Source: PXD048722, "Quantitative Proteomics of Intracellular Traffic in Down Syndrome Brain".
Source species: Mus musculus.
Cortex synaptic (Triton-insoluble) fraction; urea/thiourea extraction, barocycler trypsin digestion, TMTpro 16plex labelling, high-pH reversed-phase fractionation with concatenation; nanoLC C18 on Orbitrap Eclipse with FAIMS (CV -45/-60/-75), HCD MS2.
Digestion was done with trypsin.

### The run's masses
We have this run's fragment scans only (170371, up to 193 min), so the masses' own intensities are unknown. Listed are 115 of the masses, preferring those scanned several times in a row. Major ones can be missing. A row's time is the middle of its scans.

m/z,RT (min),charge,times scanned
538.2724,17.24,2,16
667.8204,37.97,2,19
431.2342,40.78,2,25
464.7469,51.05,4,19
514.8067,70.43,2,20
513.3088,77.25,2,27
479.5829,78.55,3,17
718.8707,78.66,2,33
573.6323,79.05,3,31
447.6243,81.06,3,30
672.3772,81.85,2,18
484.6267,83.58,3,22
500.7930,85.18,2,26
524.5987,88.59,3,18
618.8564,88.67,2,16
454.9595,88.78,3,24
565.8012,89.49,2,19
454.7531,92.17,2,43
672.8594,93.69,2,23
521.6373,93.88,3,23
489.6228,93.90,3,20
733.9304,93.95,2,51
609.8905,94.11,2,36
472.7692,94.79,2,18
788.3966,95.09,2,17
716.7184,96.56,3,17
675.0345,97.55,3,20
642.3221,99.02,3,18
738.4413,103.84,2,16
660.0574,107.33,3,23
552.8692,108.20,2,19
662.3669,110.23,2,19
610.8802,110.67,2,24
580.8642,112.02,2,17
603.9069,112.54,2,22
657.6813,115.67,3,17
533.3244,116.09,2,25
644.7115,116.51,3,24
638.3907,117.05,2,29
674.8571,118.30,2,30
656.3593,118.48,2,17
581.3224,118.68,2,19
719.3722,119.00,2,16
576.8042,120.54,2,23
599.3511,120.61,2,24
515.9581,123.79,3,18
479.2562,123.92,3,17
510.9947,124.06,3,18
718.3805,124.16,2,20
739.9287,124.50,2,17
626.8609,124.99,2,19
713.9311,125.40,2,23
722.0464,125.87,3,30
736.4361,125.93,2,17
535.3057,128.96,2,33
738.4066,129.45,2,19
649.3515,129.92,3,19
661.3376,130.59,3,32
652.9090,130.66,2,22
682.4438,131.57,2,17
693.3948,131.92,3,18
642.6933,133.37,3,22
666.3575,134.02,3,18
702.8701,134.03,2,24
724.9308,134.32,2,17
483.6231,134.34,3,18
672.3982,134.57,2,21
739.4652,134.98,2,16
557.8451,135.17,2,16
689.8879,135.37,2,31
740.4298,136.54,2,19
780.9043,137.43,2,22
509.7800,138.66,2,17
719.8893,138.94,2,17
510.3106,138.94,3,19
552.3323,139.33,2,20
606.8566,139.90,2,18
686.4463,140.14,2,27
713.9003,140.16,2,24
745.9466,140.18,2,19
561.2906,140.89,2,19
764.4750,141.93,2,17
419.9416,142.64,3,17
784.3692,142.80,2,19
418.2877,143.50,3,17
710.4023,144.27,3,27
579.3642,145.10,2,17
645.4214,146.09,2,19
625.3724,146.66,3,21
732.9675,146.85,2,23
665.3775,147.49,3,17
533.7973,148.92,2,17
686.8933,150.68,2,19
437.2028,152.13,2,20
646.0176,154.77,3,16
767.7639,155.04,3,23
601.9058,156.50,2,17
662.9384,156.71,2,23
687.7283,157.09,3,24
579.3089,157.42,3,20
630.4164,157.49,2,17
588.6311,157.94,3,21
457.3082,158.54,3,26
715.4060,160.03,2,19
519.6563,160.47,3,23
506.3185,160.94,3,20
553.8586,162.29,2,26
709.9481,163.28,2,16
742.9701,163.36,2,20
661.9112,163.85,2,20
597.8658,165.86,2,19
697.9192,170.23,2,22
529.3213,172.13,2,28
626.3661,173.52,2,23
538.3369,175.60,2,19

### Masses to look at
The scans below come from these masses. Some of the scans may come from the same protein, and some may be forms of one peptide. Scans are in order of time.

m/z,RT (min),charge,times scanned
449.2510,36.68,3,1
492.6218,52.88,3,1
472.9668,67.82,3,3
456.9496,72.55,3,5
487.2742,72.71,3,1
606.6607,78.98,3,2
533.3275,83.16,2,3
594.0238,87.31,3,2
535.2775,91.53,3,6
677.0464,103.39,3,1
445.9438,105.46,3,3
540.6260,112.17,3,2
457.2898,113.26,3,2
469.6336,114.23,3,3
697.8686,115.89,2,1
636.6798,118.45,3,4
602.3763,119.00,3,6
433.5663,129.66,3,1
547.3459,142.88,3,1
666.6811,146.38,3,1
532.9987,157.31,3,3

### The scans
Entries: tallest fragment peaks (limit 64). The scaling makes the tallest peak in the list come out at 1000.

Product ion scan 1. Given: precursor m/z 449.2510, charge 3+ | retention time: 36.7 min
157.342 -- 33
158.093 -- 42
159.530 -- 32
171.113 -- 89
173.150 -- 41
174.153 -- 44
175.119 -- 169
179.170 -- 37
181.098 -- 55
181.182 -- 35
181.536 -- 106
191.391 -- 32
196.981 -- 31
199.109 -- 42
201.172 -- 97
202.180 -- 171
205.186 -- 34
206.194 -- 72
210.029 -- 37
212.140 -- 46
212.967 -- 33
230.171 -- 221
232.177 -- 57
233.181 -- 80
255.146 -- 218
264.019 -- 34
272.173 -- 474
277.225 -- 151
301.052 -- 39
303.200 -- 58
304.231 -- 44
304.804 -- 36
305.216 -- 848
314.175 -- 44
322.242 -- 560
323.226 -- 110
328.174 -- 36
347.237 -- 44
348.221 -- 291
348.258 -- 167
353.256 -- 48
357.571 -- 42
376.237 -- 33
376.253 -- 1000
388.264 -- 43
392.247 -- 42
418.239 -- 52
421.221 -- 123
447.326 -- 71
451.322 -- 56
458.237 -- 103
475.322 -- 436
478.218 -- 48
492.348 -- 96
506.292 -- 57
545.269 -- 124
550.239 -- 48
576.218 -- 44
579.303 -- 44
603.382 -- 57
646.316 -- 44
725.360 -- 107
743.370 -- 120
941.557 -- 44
Interpretation: [+304.2071]-AVQPTSGEPR
Reliability: very strong
Other possibilities: none found
From: Talin-2 (Tln2, Q71LX4)
Peak annotations: y1 +R = 175.119, y2 +P = 272.173, y4 +GE = 458.237, y5 +S = 545.269, y6 +T = 646.316, y7 +P = 743.370, b1 +[+304.2071]-A = 376.253, b2 +V = 475.322, b3 +Q = 603.382, y1-NH3 = 158.093, y2-NH3 = 255.146, y7-H2O = 725.360, a1 = 348.258, a2 = 447.326, PT-CO internal = 171.113, PT-H2O internal = 181.098, PT internal = 199.109, whole tag = 305.216

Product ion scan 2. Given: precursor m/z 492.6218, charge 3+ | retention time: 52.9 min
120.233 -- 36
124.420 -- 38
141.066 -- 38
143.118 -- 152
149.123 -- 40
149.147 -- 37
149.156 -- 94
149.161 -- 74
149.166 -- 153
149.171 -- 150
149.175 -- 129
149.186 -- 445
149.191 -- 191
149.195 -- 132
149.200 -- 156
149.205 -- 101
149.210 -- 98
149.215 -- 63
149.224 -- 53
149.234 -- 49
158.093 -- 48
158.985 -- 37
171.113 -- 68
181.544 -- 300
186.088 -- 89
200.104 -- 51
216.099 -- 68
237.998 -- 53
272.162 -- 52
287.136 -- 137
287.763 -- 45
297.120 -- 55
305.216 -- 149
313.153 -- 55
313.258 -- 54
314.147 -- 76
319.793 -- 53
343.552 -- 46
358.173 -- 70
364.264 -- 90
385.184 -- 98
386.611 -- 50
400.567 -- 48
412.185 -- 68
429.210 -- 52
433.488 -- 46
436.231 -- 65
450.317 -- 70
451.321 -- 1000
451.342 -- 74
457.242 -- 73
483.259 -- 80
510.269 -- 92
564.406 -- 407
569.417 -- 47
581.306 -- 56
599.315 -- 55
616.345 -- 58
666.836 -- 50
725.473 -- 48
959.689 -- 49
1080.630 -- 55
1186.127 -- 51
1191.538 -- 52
Interpretation: VATNAAAQNAIK[+304.2071]
Reliability: very strong
Other possibilities: none found
From: Talin-2 (Tln2, Q71LX4)
Peak annotations: y1 +K[+304.2071] = 451.321, y2 +I = 564.406, b2 +VA = 171.113, b3 +T = 272.162, b5 +NA = 457.242, b7 +AA = 599.315, b6-H2O = 510.269, b7-H2O = 581.306, a2 = 143.118, ATN internal = 287.136, AQN internal = 314.147, ATNA internal = 358.173, AAQN internal = 385.184, whole tag = 305.216

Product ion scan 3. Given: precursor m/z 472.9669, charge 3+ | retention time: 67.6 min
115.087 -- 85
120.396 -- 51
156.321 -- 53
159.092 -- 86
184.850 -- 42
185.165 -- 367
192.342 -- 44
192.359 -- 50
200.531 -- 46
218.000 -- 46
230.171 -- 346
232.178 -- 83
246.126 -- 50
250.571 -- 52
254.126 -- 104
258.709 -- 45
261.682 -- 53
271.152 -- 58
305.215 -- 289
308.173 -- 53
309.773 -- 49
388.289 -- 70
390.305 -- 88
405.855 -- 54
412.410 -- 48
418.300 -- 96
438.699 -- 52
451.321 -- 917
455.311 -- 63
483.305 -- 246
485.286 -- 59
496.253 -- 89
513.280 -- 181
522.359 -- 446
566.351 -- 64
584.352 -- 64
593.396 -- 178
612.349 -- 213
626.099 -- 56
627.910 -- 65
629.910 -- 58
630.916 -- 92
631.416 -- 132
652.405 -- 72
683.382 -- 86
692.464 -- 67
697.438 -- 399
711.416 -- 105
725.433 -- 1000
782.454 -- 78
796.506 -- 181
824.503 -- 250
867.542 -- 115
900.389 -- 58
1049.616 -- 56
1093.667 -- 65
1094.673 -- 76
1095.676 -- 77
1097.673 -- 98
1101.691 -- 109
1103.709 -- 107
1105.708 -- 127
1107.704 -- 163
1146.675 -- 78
Interpretation: IVNRLEVAAK[+304.2071]
Reliability: very strong
Other possibilities: none found
From: Talin-2 (Tln2, Q71LX4)
Peak annotations: y1 +K[+304.2071] = 451.321, y2 +A = 522.359, y2^2+ = 261.682, y3 +A = 593.396, y4 +V = 692.464, y9^2+ = 652.405, b4 = 483.305, b6 +LE = 725.433, b7 +V = 824.503, a2 = 185.165, a4 = 455.311, a6 = 697.438, a7 = 796.506, NR internal = 271.152, NRLE internal = 513.280, whole tag = 305.215

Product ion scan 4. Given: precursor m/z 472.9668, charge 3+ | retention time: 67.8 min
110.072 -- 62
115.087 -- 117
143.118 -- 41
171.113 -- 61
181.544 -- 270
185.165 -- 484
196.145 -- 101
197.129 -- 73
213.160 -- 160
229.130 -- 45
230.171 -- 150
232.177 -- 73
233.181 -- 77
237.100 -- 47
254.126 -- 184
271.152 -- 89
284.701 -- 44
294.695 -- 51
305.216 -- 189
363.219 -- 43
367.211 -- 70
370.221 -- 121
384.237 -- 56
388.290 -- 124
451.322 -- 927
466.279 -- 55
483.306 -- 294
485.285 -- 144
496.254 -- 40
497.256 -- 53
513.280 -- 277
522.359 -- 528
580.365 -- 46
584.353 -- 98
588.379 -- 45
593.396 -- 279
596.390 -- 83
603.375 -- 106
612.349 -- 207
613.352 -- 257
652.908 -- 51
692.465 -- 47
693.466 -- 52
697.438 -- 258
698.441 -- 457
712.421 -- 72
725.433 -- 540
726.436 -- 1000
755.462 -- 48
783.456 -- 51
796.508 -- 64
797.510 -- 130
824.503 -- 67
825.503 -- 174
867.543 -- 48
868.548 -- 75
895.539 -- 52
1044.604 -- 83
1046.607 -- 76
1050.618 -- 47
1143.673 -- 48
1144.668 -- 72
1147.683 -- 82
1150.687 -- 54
The same precursor as scan 3 and at about the same time. The peaks in common include that scan's b4, b6, b7, y1, y2, y3 and y4.
Interpretation: IVNRLEVAAK[+304.2071]
Reliability: very strong
Other possibilities: none found
From: Talin-2 (Tln2, Q71LX4)
Peak annotations: y1 +K[+304.2071] = 451.322, y2 +A = 522.359, y3 +A = 593.396, y4 +V = 692.465, b2 +IV = 213.160, b4 +NR = 483.306, b5 +L = 596.390, b6 +E = 725.433, b6^2+ = 363.219, b7 +V = 824.503, b8 +A = 895.539, b4-NH3 = 466.279, a2 = 185.165, a6 = 697.438, a7 = 796.508, a8 = 867.543, VNR internal = 370.221, NRL internal = 384.237, NRLE internal = 513.280, whole tag = 305.216

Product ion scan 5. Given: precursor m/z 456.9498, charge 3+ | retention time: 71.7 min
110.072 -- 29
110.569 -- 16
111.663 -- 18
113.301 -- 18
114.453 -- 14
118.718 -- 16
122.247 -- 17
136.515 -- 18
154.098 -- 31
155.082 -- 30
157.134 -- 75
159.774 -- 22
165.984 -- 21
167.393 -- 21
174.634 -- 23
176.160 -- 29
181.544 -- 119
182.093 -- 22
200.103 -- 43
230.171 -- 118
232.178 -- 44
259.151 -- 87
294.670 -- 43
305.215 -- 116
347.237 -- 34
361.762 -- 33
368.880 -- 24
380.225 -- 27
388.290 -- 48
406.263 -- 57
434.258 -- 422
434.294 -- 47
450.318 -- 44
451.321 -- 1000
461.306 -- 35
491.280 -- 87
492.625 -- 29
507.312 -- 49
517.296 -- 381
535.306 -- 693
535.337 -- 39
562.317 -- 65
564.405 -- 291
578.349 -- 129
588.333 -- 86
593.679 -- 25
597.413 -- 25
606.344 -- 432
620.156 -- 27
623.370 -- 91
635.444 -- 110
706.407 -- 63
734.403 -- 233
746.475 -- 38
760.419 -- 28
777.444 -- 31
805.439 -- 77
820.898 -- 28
Interpretation: [+304.2071]-ETAQALK[+304.2071]
Reliability: strong
Other possibilities: [+304.2071]-ETAQAIK[+304.2071] [very weak]
From: Talin-2 (Tln2, Q71LX4) (or a close relative)
Peak annotations, assuming the first: y1 +K[+304.2071] = 451.321, y2 +L = 564.405, y3 +A = 635.444, b1 +[+304.2071]-E = 434.258, b2 +T = 535.306, b3 +A = 606.344, b4 +Q = 734.403, b5 +A = 805.439, y1-NH3 = 434.294, y4-NH3 = 746.475, b2-H2O = 517.296, b3-H2O = 588.333, a1 = 406.263, a2 = 507.312, a3 = 578.349, a4 = 706.407, a5 = 777.444, AQ internal = 200.103, whole tag = 305.215

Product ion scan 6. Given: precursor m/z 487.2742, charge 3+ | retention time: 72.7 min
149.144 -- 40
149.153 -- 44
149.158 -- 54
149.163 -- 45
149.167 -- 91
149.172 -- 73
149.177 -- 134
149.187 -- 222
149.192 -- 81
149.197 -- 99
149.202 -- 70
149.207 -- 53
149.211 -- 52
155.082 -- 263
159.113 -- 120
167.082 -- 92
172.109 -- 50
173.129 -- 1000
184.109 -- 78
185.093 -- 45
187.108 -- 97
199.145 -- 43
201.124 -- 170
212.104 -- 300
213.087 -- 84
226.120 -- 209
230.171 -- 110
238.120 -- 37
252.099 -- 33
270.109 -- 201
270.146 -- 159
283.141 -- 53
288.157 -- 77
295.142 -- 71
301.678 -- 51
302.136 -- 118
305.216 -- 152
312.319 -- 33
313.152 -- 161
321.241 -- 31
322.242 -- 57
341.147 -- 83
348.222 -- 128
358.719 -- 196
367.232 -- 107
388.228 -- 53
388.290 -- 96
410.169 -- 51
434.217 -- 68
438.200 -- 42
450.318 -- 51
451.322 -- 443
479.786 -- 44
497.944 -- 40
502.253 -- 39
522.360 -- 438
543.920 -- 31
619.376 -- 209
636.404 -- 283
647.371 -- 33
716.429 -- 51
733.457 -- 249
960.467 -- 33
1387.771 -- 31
Interpretation: SLSVDPGAPNAK[+304.2071]
Reliability: very strong
Other possibilities: none found
From: Talin-2 (Tln2, Q71LX4)
Peak annotations: y1 +K[+304.2071] = 451.322, y2 +A = 522.360, y3 +N = 636.404, y4 +P = 733.457, y4^2+ = 367.232, y7^2+ +PGA = 479.786, b2 +SL = 201.124, b3 +S = 288.157, b5 +VD = 502.253, y3-NH3 = 619.376, y4-NH3 = 716.429, y4-NH3^2+ = 358.719, b3-H2O = 270.146, a2 = 173.129, PG internal = 155.082, SV-CO internal = 159.113, PN-CO internal = 184.109, DP-CO internal = 185.093, SV internal = 187.108, PN internal = 212.104, DP internal = 213.087, PGA internal = 226.120, DPG internal = 270.109, APN internal = 283.141, SVD internal = 302.136, DPGA internal = 341.147, whole tag = 305.216

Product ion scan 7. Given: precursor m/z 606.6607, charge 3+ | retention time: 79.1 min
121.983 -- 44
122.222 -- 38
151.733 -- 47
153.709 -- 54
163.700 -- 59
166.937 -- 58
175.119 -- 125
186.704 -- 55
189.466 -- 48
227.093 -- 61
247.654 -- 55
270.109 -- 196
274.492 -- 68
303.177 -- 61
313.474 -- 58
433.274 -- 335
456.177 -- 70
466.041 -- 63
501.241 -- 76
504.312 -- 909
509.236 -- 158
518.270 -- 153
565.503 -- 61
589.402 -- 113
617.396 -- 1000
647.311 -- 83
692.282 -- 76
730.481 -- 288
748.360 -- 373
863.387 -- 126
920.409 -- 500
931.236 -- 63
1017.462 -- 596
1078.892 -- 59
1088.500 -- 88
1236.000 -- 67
Interpretation: [+304.2071]-QALIAPGDTESQQR
Reliability: very strong
Other possibilities: none found
From: Talin-2 (Tln2, Q71LX4)
Peak annotations: y1 +R = 175.119, y2 +Q = 303.177, y4 +SQ = 518.270, y5 +E = 647.311, y6 +T = 748.360, y7 +D = 863.387, y8 +G = 920.409, y9 +P = 1017.462, y9^2+ = 509.236, y10 +A = 1088.500, b1 +[+304.2071]-Q = 433.274, b2 +A = 504.312, b3 +L = 617.396, b4 +I = 730.481, y4-NH3 = 501.241, a3 = 589.402, PGD internal = 270.109

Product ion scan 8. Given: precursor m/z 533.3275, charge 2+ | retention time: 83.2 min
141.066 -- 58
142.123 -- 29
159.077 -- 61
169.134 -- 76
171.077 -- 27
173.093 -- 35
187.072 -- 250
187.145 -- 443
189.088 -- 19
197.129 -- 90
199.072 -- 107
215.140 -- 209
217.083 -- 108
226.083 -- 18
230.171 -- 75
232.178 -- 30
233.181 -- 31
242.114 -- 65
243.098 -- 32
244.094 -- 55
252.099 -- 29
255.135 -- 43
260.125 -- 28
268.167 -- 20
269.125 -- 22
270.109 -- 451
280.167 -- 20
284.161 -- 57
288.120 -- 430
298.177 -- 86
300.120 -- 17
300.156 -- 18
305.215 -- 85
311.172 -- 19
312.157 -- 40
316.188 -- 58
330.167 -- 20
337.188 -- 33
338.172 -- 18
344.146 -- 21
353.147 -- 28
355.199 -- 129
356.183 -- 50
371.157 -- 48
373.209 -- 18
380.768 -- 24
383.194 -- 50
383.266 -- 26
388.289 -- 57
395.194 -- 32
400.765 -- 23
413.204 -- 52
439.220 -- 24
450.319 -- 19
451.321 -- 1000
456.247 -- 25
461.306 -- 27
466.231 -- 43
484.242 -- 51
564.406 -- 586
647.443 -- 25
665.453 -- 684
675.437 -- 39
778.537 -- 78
Interpretation: ADTLTLK[+304.2071]
Reliability: very strong
Other possibilities: none found
From: Septin-2 (Septin2, P42208)
Peak annotations: y1 +K[+304.2071] = 451.321, y2 +L = 564.406, y3 +T = 665.453, y4 +L = 778.537, b2 +AD = 187.072, b3 +T = 288.120, y3-H2O = 647.443, y4-H2O^2+ = 380.768, b3-H2O = 270.109, b4-H2O = 383.194, b5-H2O = 484.242, a2 = 159.077, a3 = 260.125, TL-CO internal = 187.145, DT-CO internal = 189.088, TL-H2O internal = 197.129, DT-H2O internal = 199.072, TL internal = 215.140, DT internal = 217.083, TLT-H2O internal = 298.177, DTL-H2O internal = 312.157, TLT internal = 316.188, DTL internal = 330.167, whole tag = 305.215

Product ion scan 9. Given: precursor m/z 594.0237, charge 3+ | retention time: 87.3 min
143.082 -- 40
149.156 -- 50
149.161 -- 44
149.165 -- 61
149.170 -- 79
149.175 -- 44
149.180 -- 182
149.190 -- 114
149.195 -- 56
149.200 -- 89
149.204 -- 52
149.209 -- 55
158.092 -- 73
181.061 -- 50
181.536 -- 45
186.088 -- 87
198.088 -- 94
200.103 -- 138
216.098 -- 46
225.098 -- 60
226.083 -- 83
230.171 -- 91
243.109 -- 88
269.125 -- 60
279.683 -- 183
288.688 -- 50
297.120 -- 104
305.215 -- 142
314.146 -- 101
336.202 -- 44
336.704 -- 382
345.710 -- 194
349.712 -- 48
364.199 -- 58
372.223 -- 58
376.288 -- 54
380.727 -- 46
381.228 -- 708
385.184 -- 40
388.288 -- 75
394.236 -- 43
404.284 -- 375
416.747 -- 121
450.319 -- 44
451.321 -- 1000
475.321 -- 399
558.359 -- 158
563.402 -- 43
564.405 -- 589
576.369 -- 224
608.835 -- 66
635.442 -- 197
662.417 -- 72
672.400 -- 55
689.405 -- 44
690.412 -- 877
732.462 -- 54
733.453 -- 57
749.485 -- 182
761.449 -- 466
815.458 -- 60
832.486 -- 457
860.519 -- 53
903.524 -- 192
Against scan 2, this peptide measures about 304.21 Da heavier. Recurring here: scan 2's y1 and y2. Shifted by that mass: that scan's b2 to 475.321, b3 to 576.369, b5 to 761.449, b7 to 903.524.
Interpretation: [+304.2071]-VATNAAAQNAIK[+304.2071]
Reliability: very strong
Other possibilities: none found
From: Talin-2 (Tln2, Q71LX4)
Peak annotations: y1 +K[+304.2071] = 451.321, y2 +I = 564.405, y3 +A = 635.442, y4 +N = 749.485, b1 +[+304.2071]-V = 404.284, b2 +A = 475.321, b3 +T = 576.369, b4 +N = 690.412, b5 +A = 761.449, b6 +A = 832.486, b7 +A = 903.524, y4-NH3 = 732.462, y5-NH3 = 860.519, b3-H2O = 558.359, b4-H2O = 672.400, b6-NH3 = 815.458, a1 = 376.288, a4 = 662.417, a5 = 733.453, AA internal = 143.082, NA-CO internal = 158.092, NA internal = 186.088, TN-H2O internal = 198.088, AQ internal = 200.103, TN internal = 216.098, QN internal = 243.109, AQN internal = 314.146, AAQN internal = 385.184, whole tag = 305.215

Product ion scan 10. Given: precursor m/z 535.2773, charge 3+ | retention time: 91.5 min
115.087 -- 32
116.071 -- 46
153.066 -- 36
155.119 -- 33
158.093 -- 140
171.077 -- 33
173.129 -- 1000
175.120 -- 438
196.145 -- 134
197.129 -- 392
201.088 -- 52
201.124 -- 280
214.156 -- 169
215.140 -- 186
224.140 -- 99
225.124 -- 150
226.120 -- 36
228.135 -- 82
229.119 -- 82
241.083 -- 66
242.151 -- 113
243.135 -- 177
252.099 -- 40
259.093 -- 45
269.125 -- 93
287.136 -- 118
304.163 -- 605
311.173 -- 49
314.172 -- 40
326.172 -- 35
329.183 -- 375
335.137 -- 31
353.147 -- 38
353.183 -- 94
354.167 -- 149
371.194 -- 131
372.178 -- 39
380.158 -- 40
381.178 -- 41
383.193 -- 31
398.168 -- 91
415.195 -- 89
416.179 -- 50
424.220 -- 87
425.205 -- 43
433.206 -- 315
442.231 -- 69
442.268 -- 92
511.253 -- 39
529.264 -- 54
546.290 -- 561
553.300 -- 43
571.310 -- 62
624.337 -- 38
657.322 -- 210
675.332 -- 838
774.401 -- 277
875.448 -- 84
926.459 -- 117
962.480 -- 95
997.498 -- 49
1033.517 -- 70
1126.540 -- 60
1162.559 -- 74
Interpretation: TVQIEASTVEIEER
Reliability: very strong
Other possibilities: none found
From: Septin-2 (Septin2, P42208)
Peak annotations: y1 +R = 175.120, y2 +E = 304.163, y3 +E = 433.206, y4 +I = 546.290, y5 +E = 675.332, y6 +V = 774.401, y7 +T = 875.448, y8 +S = 962.480, y9 +A = 1033.517, y10 +E = 1162.559, b2 +TV = 201.124, b3 +Q = 329.183, b4 +I = 442.268, b5 +E = 571.310, y1-NH3 = 158.093, y2-NH3 = 287.136, y3-H2O = 415.195, y3-NH3 = 416.179, y5-H2O = 657.322, b3-H2O = 311.173, b5-H2O = 553.300, b6-H2O = 624.337, a2 = 173.129, EA internal = 201.088, QI-CO internal = 214.156, IE-CO internal = 215.140, IE-H2O internal = 225.124, VQ internal = 228.135, VE internal = 229.119, EE-H2O internal = 241.083, QI internal = 242.151, IE internal = 243.135, EE internal = 259.093, IEA internal = 314.172, QIE-H2O internal = 353.183, EIE-H2O internal = 354.167, QIE internal = 371.194, EIE internal = 372.178, QIEA internal = 442.231

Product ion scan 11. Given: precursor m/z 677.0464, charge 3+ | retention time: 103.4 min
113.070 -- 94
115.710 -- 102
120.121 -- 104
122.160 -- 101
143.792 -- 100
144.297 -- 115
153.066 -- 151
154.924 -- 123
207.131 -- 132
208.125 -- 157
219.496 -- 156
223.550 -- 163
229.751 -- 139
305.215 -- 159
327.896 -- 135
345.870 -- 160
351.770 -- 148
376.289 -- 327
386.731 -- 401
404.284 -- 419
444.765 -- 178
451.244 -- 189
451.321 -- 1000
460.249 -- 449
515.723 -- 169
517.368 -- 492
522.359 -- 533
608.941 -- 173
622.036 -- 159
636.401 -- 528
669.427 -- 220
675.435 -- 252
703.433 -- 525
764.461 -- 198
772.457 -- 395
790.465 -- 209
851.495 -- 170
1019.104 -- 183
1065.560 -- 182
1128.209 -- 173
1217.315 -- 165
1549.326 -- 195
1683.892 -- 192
Interpretation: [+304.2071]-VLGESM[+15.9949]AGISQNAK[+304.2071]
Reliability: very strong
Other possibilities: none found
From: Talin-2 (Tln2, Q71LX4)
Peak annotations: y1 +K[+304.2071] = 451.321, y2 +A = 522.359, y3 +N = 636.401, y4 +Q = 764.461, y5 +S = 851.495, b1 +[+304.2071]-V = 404.284, b2 +L = 517.368, b4 +GE = 703.433, b5 +S = 790.465, b8 +M[+15.9949]AG = 1065.560, b5-H2O = 772.457, a1 = 376.289, a4 = 675.435, whole tag = 305.215

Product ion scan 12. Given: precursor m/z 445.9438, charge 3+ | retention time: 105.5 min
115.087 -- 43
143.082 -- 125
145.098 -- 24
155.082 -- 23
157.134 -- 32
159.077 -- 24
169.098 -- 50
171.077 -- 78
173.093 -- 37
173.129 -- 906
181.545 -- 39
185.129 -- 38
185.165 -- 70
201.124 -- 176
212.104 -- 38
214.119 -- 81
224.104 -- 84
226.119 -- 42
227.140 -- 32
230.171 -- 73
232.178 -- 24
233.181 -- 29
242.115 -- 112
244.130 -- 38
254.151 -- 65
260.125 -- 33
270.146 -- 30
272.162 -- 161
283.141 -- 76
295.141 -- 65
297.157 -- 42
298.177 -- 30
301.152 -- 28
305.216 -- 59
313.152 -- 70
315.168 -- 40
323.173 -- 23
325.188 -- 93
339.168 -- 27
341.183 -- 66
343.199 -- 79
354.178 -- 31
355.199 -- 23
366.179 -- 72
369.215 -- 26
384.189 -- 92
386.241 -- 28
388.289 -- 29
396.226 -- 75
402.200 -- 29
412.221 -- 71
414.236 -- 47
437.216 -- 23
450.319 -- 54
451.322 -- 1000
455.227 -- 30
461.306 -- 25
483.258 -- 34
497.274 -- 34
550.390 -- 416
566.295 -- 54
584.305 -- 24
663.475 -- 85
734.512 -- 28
Interpretation: SIAAATSALVK[+304.2071]
Reliability: very strong
Other possibilities: none found
From: Talin-2 (Tln2, Q71LX4) (or a close relative)
Peak annotations: y1 +K[+304.2071] = 451.322, y2 +V = 550.390, y3 +L = 663.475, y4 +A = 734.512, b2 +SI = 201.124, b3 +A = 272.162, b4 +A = 343.199, b5 +A = 414.236, b3-H2O = 254.151, b4-H2O = 325.188, b5-H2O = 396.226, b6-H2O = 497.274, b7-H2O = 584.305, a2 = 173.129, a5 = 386.241, AA-CO internal = 115.087, AA internal = 143.082, AT-CO internal = 145.098, AT-H2O internal = 155.082, IA-CO internal = 157.134, SA internal = 159.077, AT internal = 173.093, IA internal = 185.129, AAA internal = 214.119, AAT-H2O internal = 226.119, ATS-H2O internal = 242.115, AAT internal = 244.130, ATS internal = 260.125, AAAT internal = 315.168, whole tag = 305.216

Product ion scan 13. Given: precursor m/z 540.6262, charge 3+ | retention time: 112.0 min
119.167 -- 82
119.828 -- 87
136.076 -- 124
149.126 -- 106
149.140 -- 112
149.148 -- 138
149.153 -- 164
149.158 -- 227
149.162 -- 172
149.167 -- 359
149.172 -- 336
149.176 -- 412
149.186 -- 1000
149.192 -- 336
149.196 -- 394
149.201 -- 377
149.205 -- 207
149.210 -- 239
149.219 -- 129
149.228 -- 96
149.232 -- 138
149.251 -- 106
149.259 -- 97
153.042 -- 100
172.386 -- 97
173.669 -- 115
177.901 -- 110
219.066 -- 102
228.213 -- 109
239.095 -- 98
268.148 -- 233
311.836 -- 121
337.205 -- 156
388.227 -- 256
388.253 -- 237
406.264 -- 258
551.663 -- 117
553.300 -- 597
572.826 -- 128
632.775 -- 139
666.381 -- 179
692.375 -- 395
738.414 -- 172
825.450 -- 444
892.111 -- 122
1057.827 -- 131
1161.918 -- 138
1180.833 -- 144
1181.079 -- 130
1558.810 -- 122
Interpretation: [+304.2071]-TM[+15.9949]LESSSYLIR
Reliability: very strong
Other possibilities: none found
From: Talin-2 (Tln2, Q71LX4)
Peak annotations: y6 = 738.414, y7 +S = 825.450, b1 +[+304.2071]-T = 406.264, b2 +M[+15.9949] = 553.300, b3 +L = 666.381, immonium Y = 136.076

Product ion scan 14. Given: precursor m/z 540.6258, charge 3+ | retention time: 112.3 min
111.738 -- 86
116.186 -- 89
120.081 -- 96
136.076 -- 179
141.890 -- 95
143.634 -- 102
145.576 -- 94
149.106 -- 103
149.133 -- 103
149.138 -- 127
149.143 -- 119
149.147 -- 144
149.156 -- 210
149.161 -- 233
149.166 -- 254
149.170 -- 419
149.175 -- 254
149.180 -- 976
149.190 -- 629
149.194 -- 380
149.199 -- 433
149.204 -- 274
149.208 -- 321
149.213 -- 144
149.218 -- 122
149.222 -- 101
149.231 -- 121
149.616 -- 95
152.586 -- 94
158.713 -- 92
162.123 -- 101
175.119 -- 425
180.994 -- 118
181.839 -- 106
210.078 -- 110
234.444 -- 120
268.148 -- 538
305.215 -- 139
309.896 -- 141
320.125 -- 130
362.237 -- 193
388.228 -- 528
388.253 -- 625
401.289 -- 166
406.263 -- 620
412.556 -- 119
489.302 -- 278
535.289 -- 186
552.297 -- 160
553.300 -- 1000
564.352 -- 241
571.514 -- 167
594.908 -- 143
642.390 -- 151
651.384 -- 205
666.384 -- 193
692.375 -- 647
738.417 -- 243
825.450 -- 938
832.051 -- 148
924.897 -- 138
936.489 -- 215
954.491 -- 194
The same precursor as scan 13 and at about the same time. Shared peaks include that scan's b1, b2, b3, y6 and y7.
Interpretation: [+304.2071]-TM[+15.9949]LESSSYLIR
Reliability: very strong
Other possibilities: none found
From: Talin-2 (Tln2, Q71LX4)
Peak annotations: y1 +R = 175.119, y3 +LI = 401.289, y4 +Y = 564.352, y5 +S = 651.384, y6 +S = 738.417, y7 +S = 825.450, y8 +E = 954.491, b1 +[+304.2071]-T = 406.263, b2 +M[+15.9949] = 553.300, b3 +L = 666.384, y8-H2O = 936.489, b2-CH4SO = 489.302, b2-H2O = 535.289, immonium Y = 136.076, whole tag = 305.215

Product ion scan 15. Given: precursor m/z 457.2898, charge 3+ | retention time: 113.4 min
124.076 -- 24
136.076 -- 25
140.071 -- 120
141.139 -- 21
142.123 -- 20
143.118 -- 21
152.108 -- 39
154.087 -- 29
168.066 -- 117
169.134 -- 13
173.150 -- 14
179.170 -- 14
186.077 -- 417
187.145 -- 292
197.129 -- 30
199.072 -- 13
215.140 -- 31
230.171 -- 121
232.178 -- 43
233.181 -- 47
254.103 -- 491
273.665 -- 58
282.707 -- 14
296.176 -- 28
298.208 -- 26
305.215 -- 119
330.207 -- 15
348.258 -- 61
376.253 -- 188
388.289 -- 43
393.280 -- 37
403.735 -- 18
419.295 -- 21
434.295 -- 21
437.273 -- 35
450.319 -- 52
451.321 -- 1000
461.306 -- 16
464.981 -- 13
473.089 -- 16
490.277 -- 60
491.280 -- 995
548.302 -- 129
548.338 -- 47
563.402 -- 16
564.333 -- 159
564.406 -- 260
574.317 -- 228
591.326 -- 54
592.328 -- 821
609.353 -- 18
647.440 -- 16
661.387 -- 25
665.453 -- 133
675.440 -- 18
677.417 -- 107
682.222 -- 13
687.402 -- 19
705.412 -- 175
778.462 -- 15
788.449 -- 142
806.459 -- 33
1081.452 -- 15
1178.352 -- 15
Against scan 8, the neutral mass is about 304.21 Da heavier. The peaks in common include scan 8's y1, y2 and y3. Shifted by that mass: that scan's b2 to 491.280, b3 to 592.328.
Interpretation: [+304.2071]-ADTLTLK[+304.2071]
Reliability: very strong
Other possibilities: none found
From: Septin-2 (Septin2, P42208)
Peak annotations: y1 +K[+304.2071] = 451.321, y2 +L = 564.406, y2^2+ = 282.707, y3 +T = 665.453, b1 +[+304.2071]-A = 376.253, b2 +D = 491.280, b3 +T = 592.328, b4 +L = 705.412, b5 +T = 806.459, y1-NH3 = 434.295, y3-H2O = 647.440, b3-H2O = 574.317, b4-H2O = 687.402, b5-H2O = 788.449, a1 = 348.258, a3 = 564.333, a4 = 677.417, a5 = 778.462, TL-CO internal = 187.145, TL-H2O internal = 197.129, TL internal = 215.140, whole tag = 305.215

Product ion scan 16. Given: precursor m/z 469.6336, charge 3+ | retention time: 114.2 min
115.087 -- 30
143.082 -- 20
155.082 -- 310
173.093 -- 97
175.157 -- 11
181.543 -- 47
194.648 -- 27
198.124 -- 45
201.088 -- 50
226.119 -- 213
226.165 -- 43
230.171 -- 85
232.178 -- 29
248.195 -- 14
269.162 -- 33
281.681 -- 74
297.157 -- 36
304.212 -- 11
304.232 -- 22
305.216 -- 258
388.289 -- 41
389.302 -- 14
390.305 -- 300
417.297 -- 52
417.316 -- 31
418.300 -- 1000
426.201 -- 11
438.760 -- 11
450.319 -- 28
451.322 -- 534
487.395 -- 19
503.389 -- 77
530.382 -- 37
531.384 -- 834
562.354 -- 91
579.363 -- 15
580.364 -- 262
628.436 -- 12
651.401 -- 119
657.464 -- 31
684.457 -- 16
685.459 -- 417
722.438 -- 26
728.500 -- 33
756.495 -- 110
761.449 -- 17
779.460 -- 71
Interpretation: [+304.2071]-IIPGAAEK[+304.2071]
Reliability: very strong
Other possibilities: none found
From: Septin-2 (Septin2, P42208)
Peak annotations: y1 +K[+304.2071] = 451.322, y1^2+ = 226.165, y2 +E = 580.364, y3 +A = 651.401, y4 +A = 722.438, y5 +G = 779.460, y6^2+ +P = 438.760, b1 +[+304.2071]-I = 418.300, b2 +I = 531.384, b3 +P = 628.436, b4 +G = 685.459, b5 +A = 756.495, y2-H2O = 562.354, y2-H2O^2+ = 281.681, y5-H2O = 761.449, a1 = 390.305, a2 = 503.389, a4 = 657.464, a5 = 728.500, AA-CO internal = 115.087, AA internal = 143.082, PG internal = 155.082, AE-CO internal = 173.093, AE internal = 201.088, PGA internal = 226.119, PGAA internal = 297.157, PGAAE internal = 426.201, whole tag = 305.216

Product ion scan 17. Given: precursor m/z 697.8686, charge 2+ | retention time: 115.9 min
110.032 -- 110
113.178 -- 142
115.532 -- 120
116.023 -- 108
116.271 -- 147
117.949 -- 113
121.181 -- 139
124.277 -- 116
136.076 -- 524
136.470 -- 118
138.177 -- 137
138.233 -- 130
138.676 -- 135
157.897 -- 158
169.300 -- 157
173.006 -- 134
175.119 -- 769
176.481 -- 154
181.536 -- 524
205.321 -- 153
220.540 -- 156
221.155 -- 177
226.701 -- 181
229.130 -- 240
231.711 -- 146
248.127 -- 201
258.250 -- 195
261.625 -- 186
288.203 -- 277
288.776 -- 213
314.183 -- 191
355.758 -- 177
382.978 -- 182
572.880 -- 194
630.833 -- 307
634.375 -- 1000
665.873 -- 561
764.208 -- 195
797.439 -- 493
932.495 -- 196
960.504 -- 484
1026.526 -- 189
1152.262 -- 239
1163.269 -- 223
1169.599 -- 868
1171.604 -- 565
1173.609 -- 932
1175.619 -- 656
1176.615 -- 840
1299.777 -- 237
Interpretation: [+304.2071]-TLDYYM[+15.9949]LR
Reliability: very strong
Other possibilities: none found
From: Talin-2 (Tln2, Q71LX4)
Peak annotations: y1 +R = 175.119, y2 +L = 288.203, b3 +[+304.2071]-TLD = 634.375, b4 +Y = 797.439, b5 +Y = 960.504, prec-CH4SO^2+ = 665.873, immonium Y = 136.076

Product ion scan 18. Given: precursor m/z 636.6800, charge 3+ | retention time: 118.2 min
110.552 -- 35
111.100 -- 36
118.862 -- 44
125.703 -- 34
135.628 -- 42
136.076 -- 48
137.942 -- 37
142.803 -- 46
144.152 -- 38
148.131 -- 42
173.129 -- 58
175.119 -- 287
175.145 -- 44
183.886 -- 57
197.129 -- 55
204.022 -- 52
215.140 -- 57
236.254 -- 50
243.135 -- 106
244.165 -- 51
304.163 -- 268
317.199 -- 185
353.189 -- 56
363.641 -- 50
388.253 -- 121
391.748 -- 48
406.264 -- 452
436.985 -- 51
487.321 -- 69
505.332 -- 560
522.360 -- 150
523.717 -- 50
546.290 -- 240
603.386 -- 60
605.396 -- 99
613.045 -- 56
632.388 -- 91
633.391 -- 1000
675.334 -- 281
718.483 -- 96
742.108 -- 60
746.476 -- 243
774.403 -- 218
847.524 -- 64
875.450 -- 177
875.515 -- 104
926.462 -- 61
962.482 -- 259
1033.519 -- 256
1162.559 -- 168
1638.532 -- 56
Relative to scan 10, this peptide measures about 304.21 Da heavier. Shared peaks include scan 10's y2, y4, y5, y6, y7, y8, y9 and y10. Moved by the same mass: scan 10's b2 to 505.332, b3 to 633.391, b4 to 746.476, b5 to 875.515.
Interpretation: [+304.2071]-TVQIEASTVEIEER
Reliability: very strong
Other possibilities: none found
From: Septin-2 (Septin2, P42208)
Peak annotations: y1 +R = 175.119, y2 +E = 304.163, y4 +IE = 546.290, y5 +E = 675.334, y6 +V = 774.403, y7 +T = 875.450, y8 +S = 962.482, y9 +A = 1033.519, y10 +E = 1162.559, b1 +[+304.2071]-T = 406.264, b2 +V = 505.332, b3 +Q = 633.391, b4 +I = 746.476, b5 +E = 875.515, b2-H2O = 487.321, a3 = 605.396, a4 = 718.483, a5 = 847.524, IE-CO internal = 215.140, IE internal = 243.135

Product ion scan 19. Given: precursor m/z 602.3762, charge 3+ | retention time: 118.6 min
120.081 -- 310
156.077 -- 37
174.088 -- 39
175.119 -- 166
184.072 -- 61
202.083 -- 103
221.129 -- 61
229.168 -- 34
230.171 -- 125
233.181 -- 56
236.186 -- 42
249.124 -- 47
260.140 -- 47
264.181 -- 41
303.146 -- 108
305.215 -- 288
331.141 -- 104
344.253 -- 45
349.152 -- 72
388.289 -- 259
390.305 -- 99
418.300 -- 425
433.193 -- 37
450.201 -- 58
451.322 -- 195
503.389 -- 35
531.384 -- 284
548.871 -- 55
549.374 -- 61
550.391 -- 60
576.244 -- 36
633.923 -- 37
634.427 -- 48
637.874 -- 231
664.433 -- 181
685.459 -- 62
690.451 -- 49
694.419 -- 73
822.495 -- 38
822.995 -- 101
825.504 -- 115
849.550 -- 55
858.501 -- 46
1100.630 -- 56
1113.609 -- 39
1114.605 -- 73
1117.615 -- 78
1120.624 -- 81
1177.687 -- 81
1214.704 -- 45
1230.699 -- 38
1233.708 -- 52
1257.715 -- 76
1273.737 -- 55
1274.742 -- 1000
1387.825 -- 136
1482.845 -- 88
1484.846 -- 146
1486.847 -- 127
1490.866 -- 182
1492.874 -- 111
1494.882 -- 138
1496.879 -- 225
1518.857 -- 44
Compared with scan 16, the neutral mass is about 398.23 Da heavier. Recurring here: scan 16's b1, b2 and b4. Shifted by that mass, divided by the ion's charge: scan 16's y1 to 849.550 (y4 here), y5 to 1177.687 (y8 here), y6^2+ to 637.874 (y9^2+ here).
Interpretation: [+304.2071]-IIPGAAEK[+304.2071]IER
Reliability: very strong
Other possibilities: none found
From: Septin-2 (Septin2, P42208)
Peak annotations: y1 +R = 175.119, y4 +K[+304.2071]IE = 849.550, y8 = 1177.687, y9 +P = 1274.742, y9^2+ = 637.874, y10 +I = 1387.825, y10^2+ = 694.419, b1 +[+304.2071]-I = 418.300, b2 +I = 531.384, b4 +PG = 685.459, y9-NH3 = 1257.715, a1 = 390.305, a2 = 503.389, PGAAEK[+304.2071] internal = 858.501, whole tag = 305.215

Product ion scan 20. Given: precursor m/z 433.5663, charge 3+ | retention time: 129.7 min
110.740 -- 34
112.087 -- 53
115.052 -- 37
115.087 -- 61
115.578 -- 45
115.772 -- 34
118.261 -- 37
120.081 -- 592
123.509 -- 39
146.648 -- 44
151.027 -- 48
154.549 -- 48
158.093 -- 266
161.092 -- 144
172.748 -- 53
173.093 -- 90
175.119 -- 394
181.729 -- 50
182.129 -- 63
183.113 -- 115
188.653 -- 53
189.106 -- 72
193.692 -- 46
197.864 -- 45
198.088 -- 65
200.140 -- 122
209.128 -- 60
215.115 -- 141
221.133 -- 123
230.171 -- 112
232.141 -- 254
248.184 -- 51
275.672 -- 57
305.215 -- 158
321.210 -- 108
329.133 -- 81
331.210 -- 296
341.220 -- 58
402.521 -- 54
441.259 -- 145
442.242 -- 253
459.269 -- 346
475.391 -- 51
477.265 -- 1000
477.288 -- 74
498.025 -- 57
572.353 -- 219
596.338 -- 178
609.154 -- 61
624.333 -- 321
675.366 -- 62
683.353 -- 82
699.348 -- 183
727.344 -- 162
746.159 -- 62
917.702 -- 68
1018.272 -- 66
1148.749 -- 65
Interpretation: [+304.2071]-GDFCIQVGR
Reliability: very strong
Other possibilities: none found
From: Nucleoside diphosphate kinase A (Nme1, P15532) (or a close relative)
Peak annotations: y1 +R = 175.119, y2 +G = 232.141, y3 +V = 331.210, y4 +Q = 459.269, y5 +I = 572.353, y6 +C = 675.366, b2 +[+304.2071]-GD = 477.265, b3 +F = 624.333, b4 +C = 727.344, y1-NH3 = 158.093, y2-NH3 = 215.115, y4-H2O = 441.259, y4-NH3 = 442.242, a3 = 596.338, a4 = 699.348, IQV internal = 341.220, immonium R-NH3 = 112.087, immonium F = 120.081, whole tag = 305.215

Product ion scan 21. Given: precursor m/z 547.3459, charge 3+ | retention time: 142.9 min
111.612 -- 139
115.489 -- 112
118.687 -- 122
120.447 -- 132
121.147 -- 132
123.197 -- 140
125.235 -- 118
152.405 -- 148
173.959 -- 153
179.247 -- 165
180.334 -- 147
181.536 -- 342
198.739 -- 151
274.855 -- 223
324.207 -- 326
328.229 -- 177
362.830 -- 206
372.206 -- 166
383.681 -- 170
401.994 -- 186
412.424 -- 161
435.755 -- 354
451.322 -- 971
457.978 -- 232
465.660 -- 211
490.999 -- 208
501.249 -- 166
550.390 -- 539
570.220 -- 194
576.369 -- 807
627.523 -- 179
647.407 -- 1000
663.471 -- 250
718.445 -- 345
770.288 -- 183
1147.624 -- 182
Against scan 12, the neutral mass is about 304.21 Da heavier. Shared peaks include that scan's y1, y2 and y3. Moved by the same mass: that scan's b3 to 576.369, b4 to 647.407, b5 to 718.445.
Interpretation: [+304.2071]-SIAAATSALVK[+304.2071]
Reliability: very strong
Other possibilities: none found
From: Talin-2 (Tln2, Q71LX4) (or a close relative)
Peak annotations: y1 +K[+304.2071] = 451.322, y2 +V = 550.390, y3 +L = 663.471, b3 +[+304.2071]-SIA = 576.369, b4 +A = 647.407, b5 +A = 718.445

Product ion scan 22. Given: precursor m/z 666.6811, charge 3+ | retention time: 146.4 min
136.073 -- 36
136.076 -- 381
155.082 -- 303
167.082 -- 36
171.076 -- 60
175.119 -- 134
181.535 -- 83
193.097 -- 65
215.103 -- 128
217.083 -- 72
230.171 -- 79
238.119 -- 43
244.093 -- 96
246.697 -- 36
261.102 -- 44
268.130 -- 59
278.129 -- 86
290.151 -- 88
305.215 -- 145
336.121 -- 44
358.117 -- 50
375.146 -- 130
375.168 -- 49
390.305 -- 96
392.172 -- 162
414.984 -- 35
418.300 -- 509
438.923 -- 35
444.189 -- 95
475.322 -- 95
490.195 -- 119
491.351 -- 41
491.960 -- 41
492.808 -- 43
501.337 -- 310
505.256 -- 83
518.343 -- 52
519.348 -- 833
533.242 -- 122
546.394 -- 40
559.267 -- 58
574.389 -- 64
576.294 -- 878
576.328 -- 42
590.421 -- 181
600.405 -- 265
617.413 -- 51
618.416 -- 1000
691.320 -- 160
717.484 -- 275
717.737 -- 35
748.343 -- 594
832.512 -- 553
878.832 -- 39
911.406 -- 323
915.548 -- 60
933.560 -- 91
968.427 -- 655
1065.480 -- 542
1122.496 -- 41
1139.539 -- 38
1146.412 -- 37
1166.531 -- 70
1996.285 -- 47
Interpretation: [+304.2071]-LTVVDTPGYGDAINCR
Reliability: very strong
Other possibilities: none found
From: Septin-2 (Septin2, P42208)
Peak annotations: y1 +R = 175.119, y2 +C = 278.129, y3 +N = 392.172, y4 +I = 505.256, y5 +A = 576.294, y6 +D = 691.320, y7 +G = 748.343, y8 +Y = 911.406, y9 +G = 968.427, y10 +P = 1065.480, y10^2+ = 533.242, y11 +T = 1166.531, b1 +[+304.2071]-L = 418.300, b2 +T = 519.348, b3 +V = 618.416, b4 +V = 717.484, b5 +D = 832.512, b6 +T = 933.560, y2-NH3 = 261.102, y3-NH3 = 375.146, y5-NH3 = 559.267, b2-H2O = 501.337, b3-H2O = 600.405, b6-H2O = 915.548, a1 = 390.305, a2 = 491.351, a3 = 590.421, PG internal = 155.082, VD internal = 215.103, DT internal = 217.083, GDA internal = 244.093, YGD internal = 336.121, PGYG internal = 375.168, PGYGD internal = 490.195, immonium Y = 136.076, whole tag = 305.215

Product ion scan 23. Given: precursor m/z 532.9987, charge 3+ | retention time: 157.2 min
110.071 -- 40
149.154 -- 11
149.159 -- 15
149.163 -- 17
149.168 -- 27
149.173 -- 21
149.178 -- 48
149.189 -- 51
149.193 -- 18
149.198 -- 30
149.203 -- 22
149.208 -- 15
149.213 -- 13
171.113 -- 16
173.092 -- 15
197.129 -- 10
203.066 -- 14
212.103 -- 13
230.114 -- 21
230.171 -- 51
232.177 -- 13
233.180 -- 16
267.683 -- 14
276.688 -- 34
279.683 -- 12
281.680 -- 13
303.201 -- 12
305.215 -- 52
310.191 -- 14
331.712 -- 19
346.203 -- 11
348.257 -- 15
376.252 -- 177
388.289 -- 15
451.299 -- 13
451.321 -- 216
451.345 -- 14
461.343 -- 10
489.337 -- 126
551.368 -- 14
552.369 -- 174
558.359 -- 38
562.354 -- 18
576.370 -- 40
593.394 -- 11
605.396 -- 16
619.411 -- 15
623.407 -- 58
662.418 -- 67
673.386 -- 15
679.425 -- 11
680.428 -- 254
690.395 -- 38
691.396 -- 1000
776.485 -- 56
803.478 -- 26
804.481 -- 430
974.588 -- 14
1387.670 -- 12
Interpretation: [+304.2071]-ALSDLIGATK[+304.2071]
Reliability: very strong
Other possibilities: none found
From: Talin-2 (Tln2, Q71LX4)
Peak annotations: y1 +K[+304.2071] = 451.321, y2 +T = 552.369, y2^2+ = 276.688, y3 +A = 623.407, y4 +G = 680.428, b1 +[+304.2071]-A = 376.252, b2 +L = 489.337, b3 +S = 576.370, b4 +D = 691.396, b5 +L = 804.481, b7 +IG = 974.588, y2-H2O^2+ = 267.683, y3-H2O = 605.396, y3-H2O^2+ = 303.201, y4-H2O = 662.418, y4-H2O^2+ = 331.712, y5-NH3 = 776.485, b3-H2O = 558.359, b4-H2O = 673.386, a1 = 348.257, a2 = 461.343, IG internal = 171.113, AT internal = 173.092, SD internal = 203.066, GAT-H2O internal = 212.103, GAT internal = 230.114, whole tag = 305.215

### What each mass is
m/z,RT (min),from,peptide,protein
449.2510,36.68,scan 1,[+304.2071]-AVQPTSGEPR,Tln2
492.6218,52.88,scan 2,VATNAAAQNAIK[+304.2071],Tln2
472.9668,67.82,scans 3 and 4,IVNRLEVAAK[+304.2071],Tln2
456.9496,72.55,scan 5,[+304.2071]-ETAQALK[+304.2071],Tln2 (or a close relative)
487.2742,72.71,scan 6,SLSVDPGAPNAK[+304.2071],Tln2
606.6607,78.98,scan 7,[+304.2071]-QALIAPGDTESQQR,Tln2
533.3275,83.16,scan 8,ADTLTLK[+304.2071],Septin2
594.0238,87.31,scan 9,[+304.2071]-VATNAAAQNAIK[+304.2071],Tln2
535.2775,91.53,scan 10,TVQIEASTVEIEER,Septin2
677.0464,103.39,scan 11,[+304.2071]-VLGESM[+15.9949]AGISQNAK[+304.2071],Tln2
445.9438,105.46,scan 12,SIAAATSALVK[+304.2071],Tln2 (or a close relative)
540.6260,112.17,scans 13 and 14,[+304.2071]-TM[+15.9949]LESSSYLIR,Tln2
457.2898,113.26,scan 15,[+304.2071]-ADTLTLK[+304.2071],Septin2
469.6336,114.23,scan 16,[+304.2071]-IIPGAAEK[+304.2071],Septin2
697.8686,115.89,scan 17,[+304.2071]-TLDYYM[+15.9949]LR,Tln2
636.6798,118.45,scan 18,[+304.2071]-TVQIEASTVEIEER,Septin2
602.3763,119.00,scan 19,[+304.2071]-IIPGAAEK[+304.2071]IER,Septin2
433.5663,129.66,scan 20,[+304.2071]-GDFCIQVGR,Nme1 (or a close relative)
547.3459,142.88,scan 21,[+304.2071]-SIAAATSALVK[+304.2071],Tln2 (or a close relative)
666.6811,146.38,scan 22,[+304.2071]-LTVVDTPGYGDAINCR,Septin2
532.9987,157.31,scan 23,[+304.2071]-ALSDLIGATK[+304.2071],Tln2

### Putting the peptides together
- Scans 1, 2, 3, 4, 5, 6, 7, 9, 11, 12, 13, 14, 17, 21 and 23: 11 peptides of Talin-2 (Tln2, Q71LX4). These scans cover residues 69-76, 629-638, 903-914, 917-926, 1126-1132, 1174-1187, 1324-1335, 1405-1418, 1608-1618, 2002-2011 and 2263-2273 of its 2375 residues. 2 of the peptides could also come from a close relative.
- Scans 8, 10, 15, 16, 18, 19 and 22: 5 peptides of Septin-2 (Septin2, P42208). These scans cover residues 67-91, 97-112 and 184-190 of its 361 residues.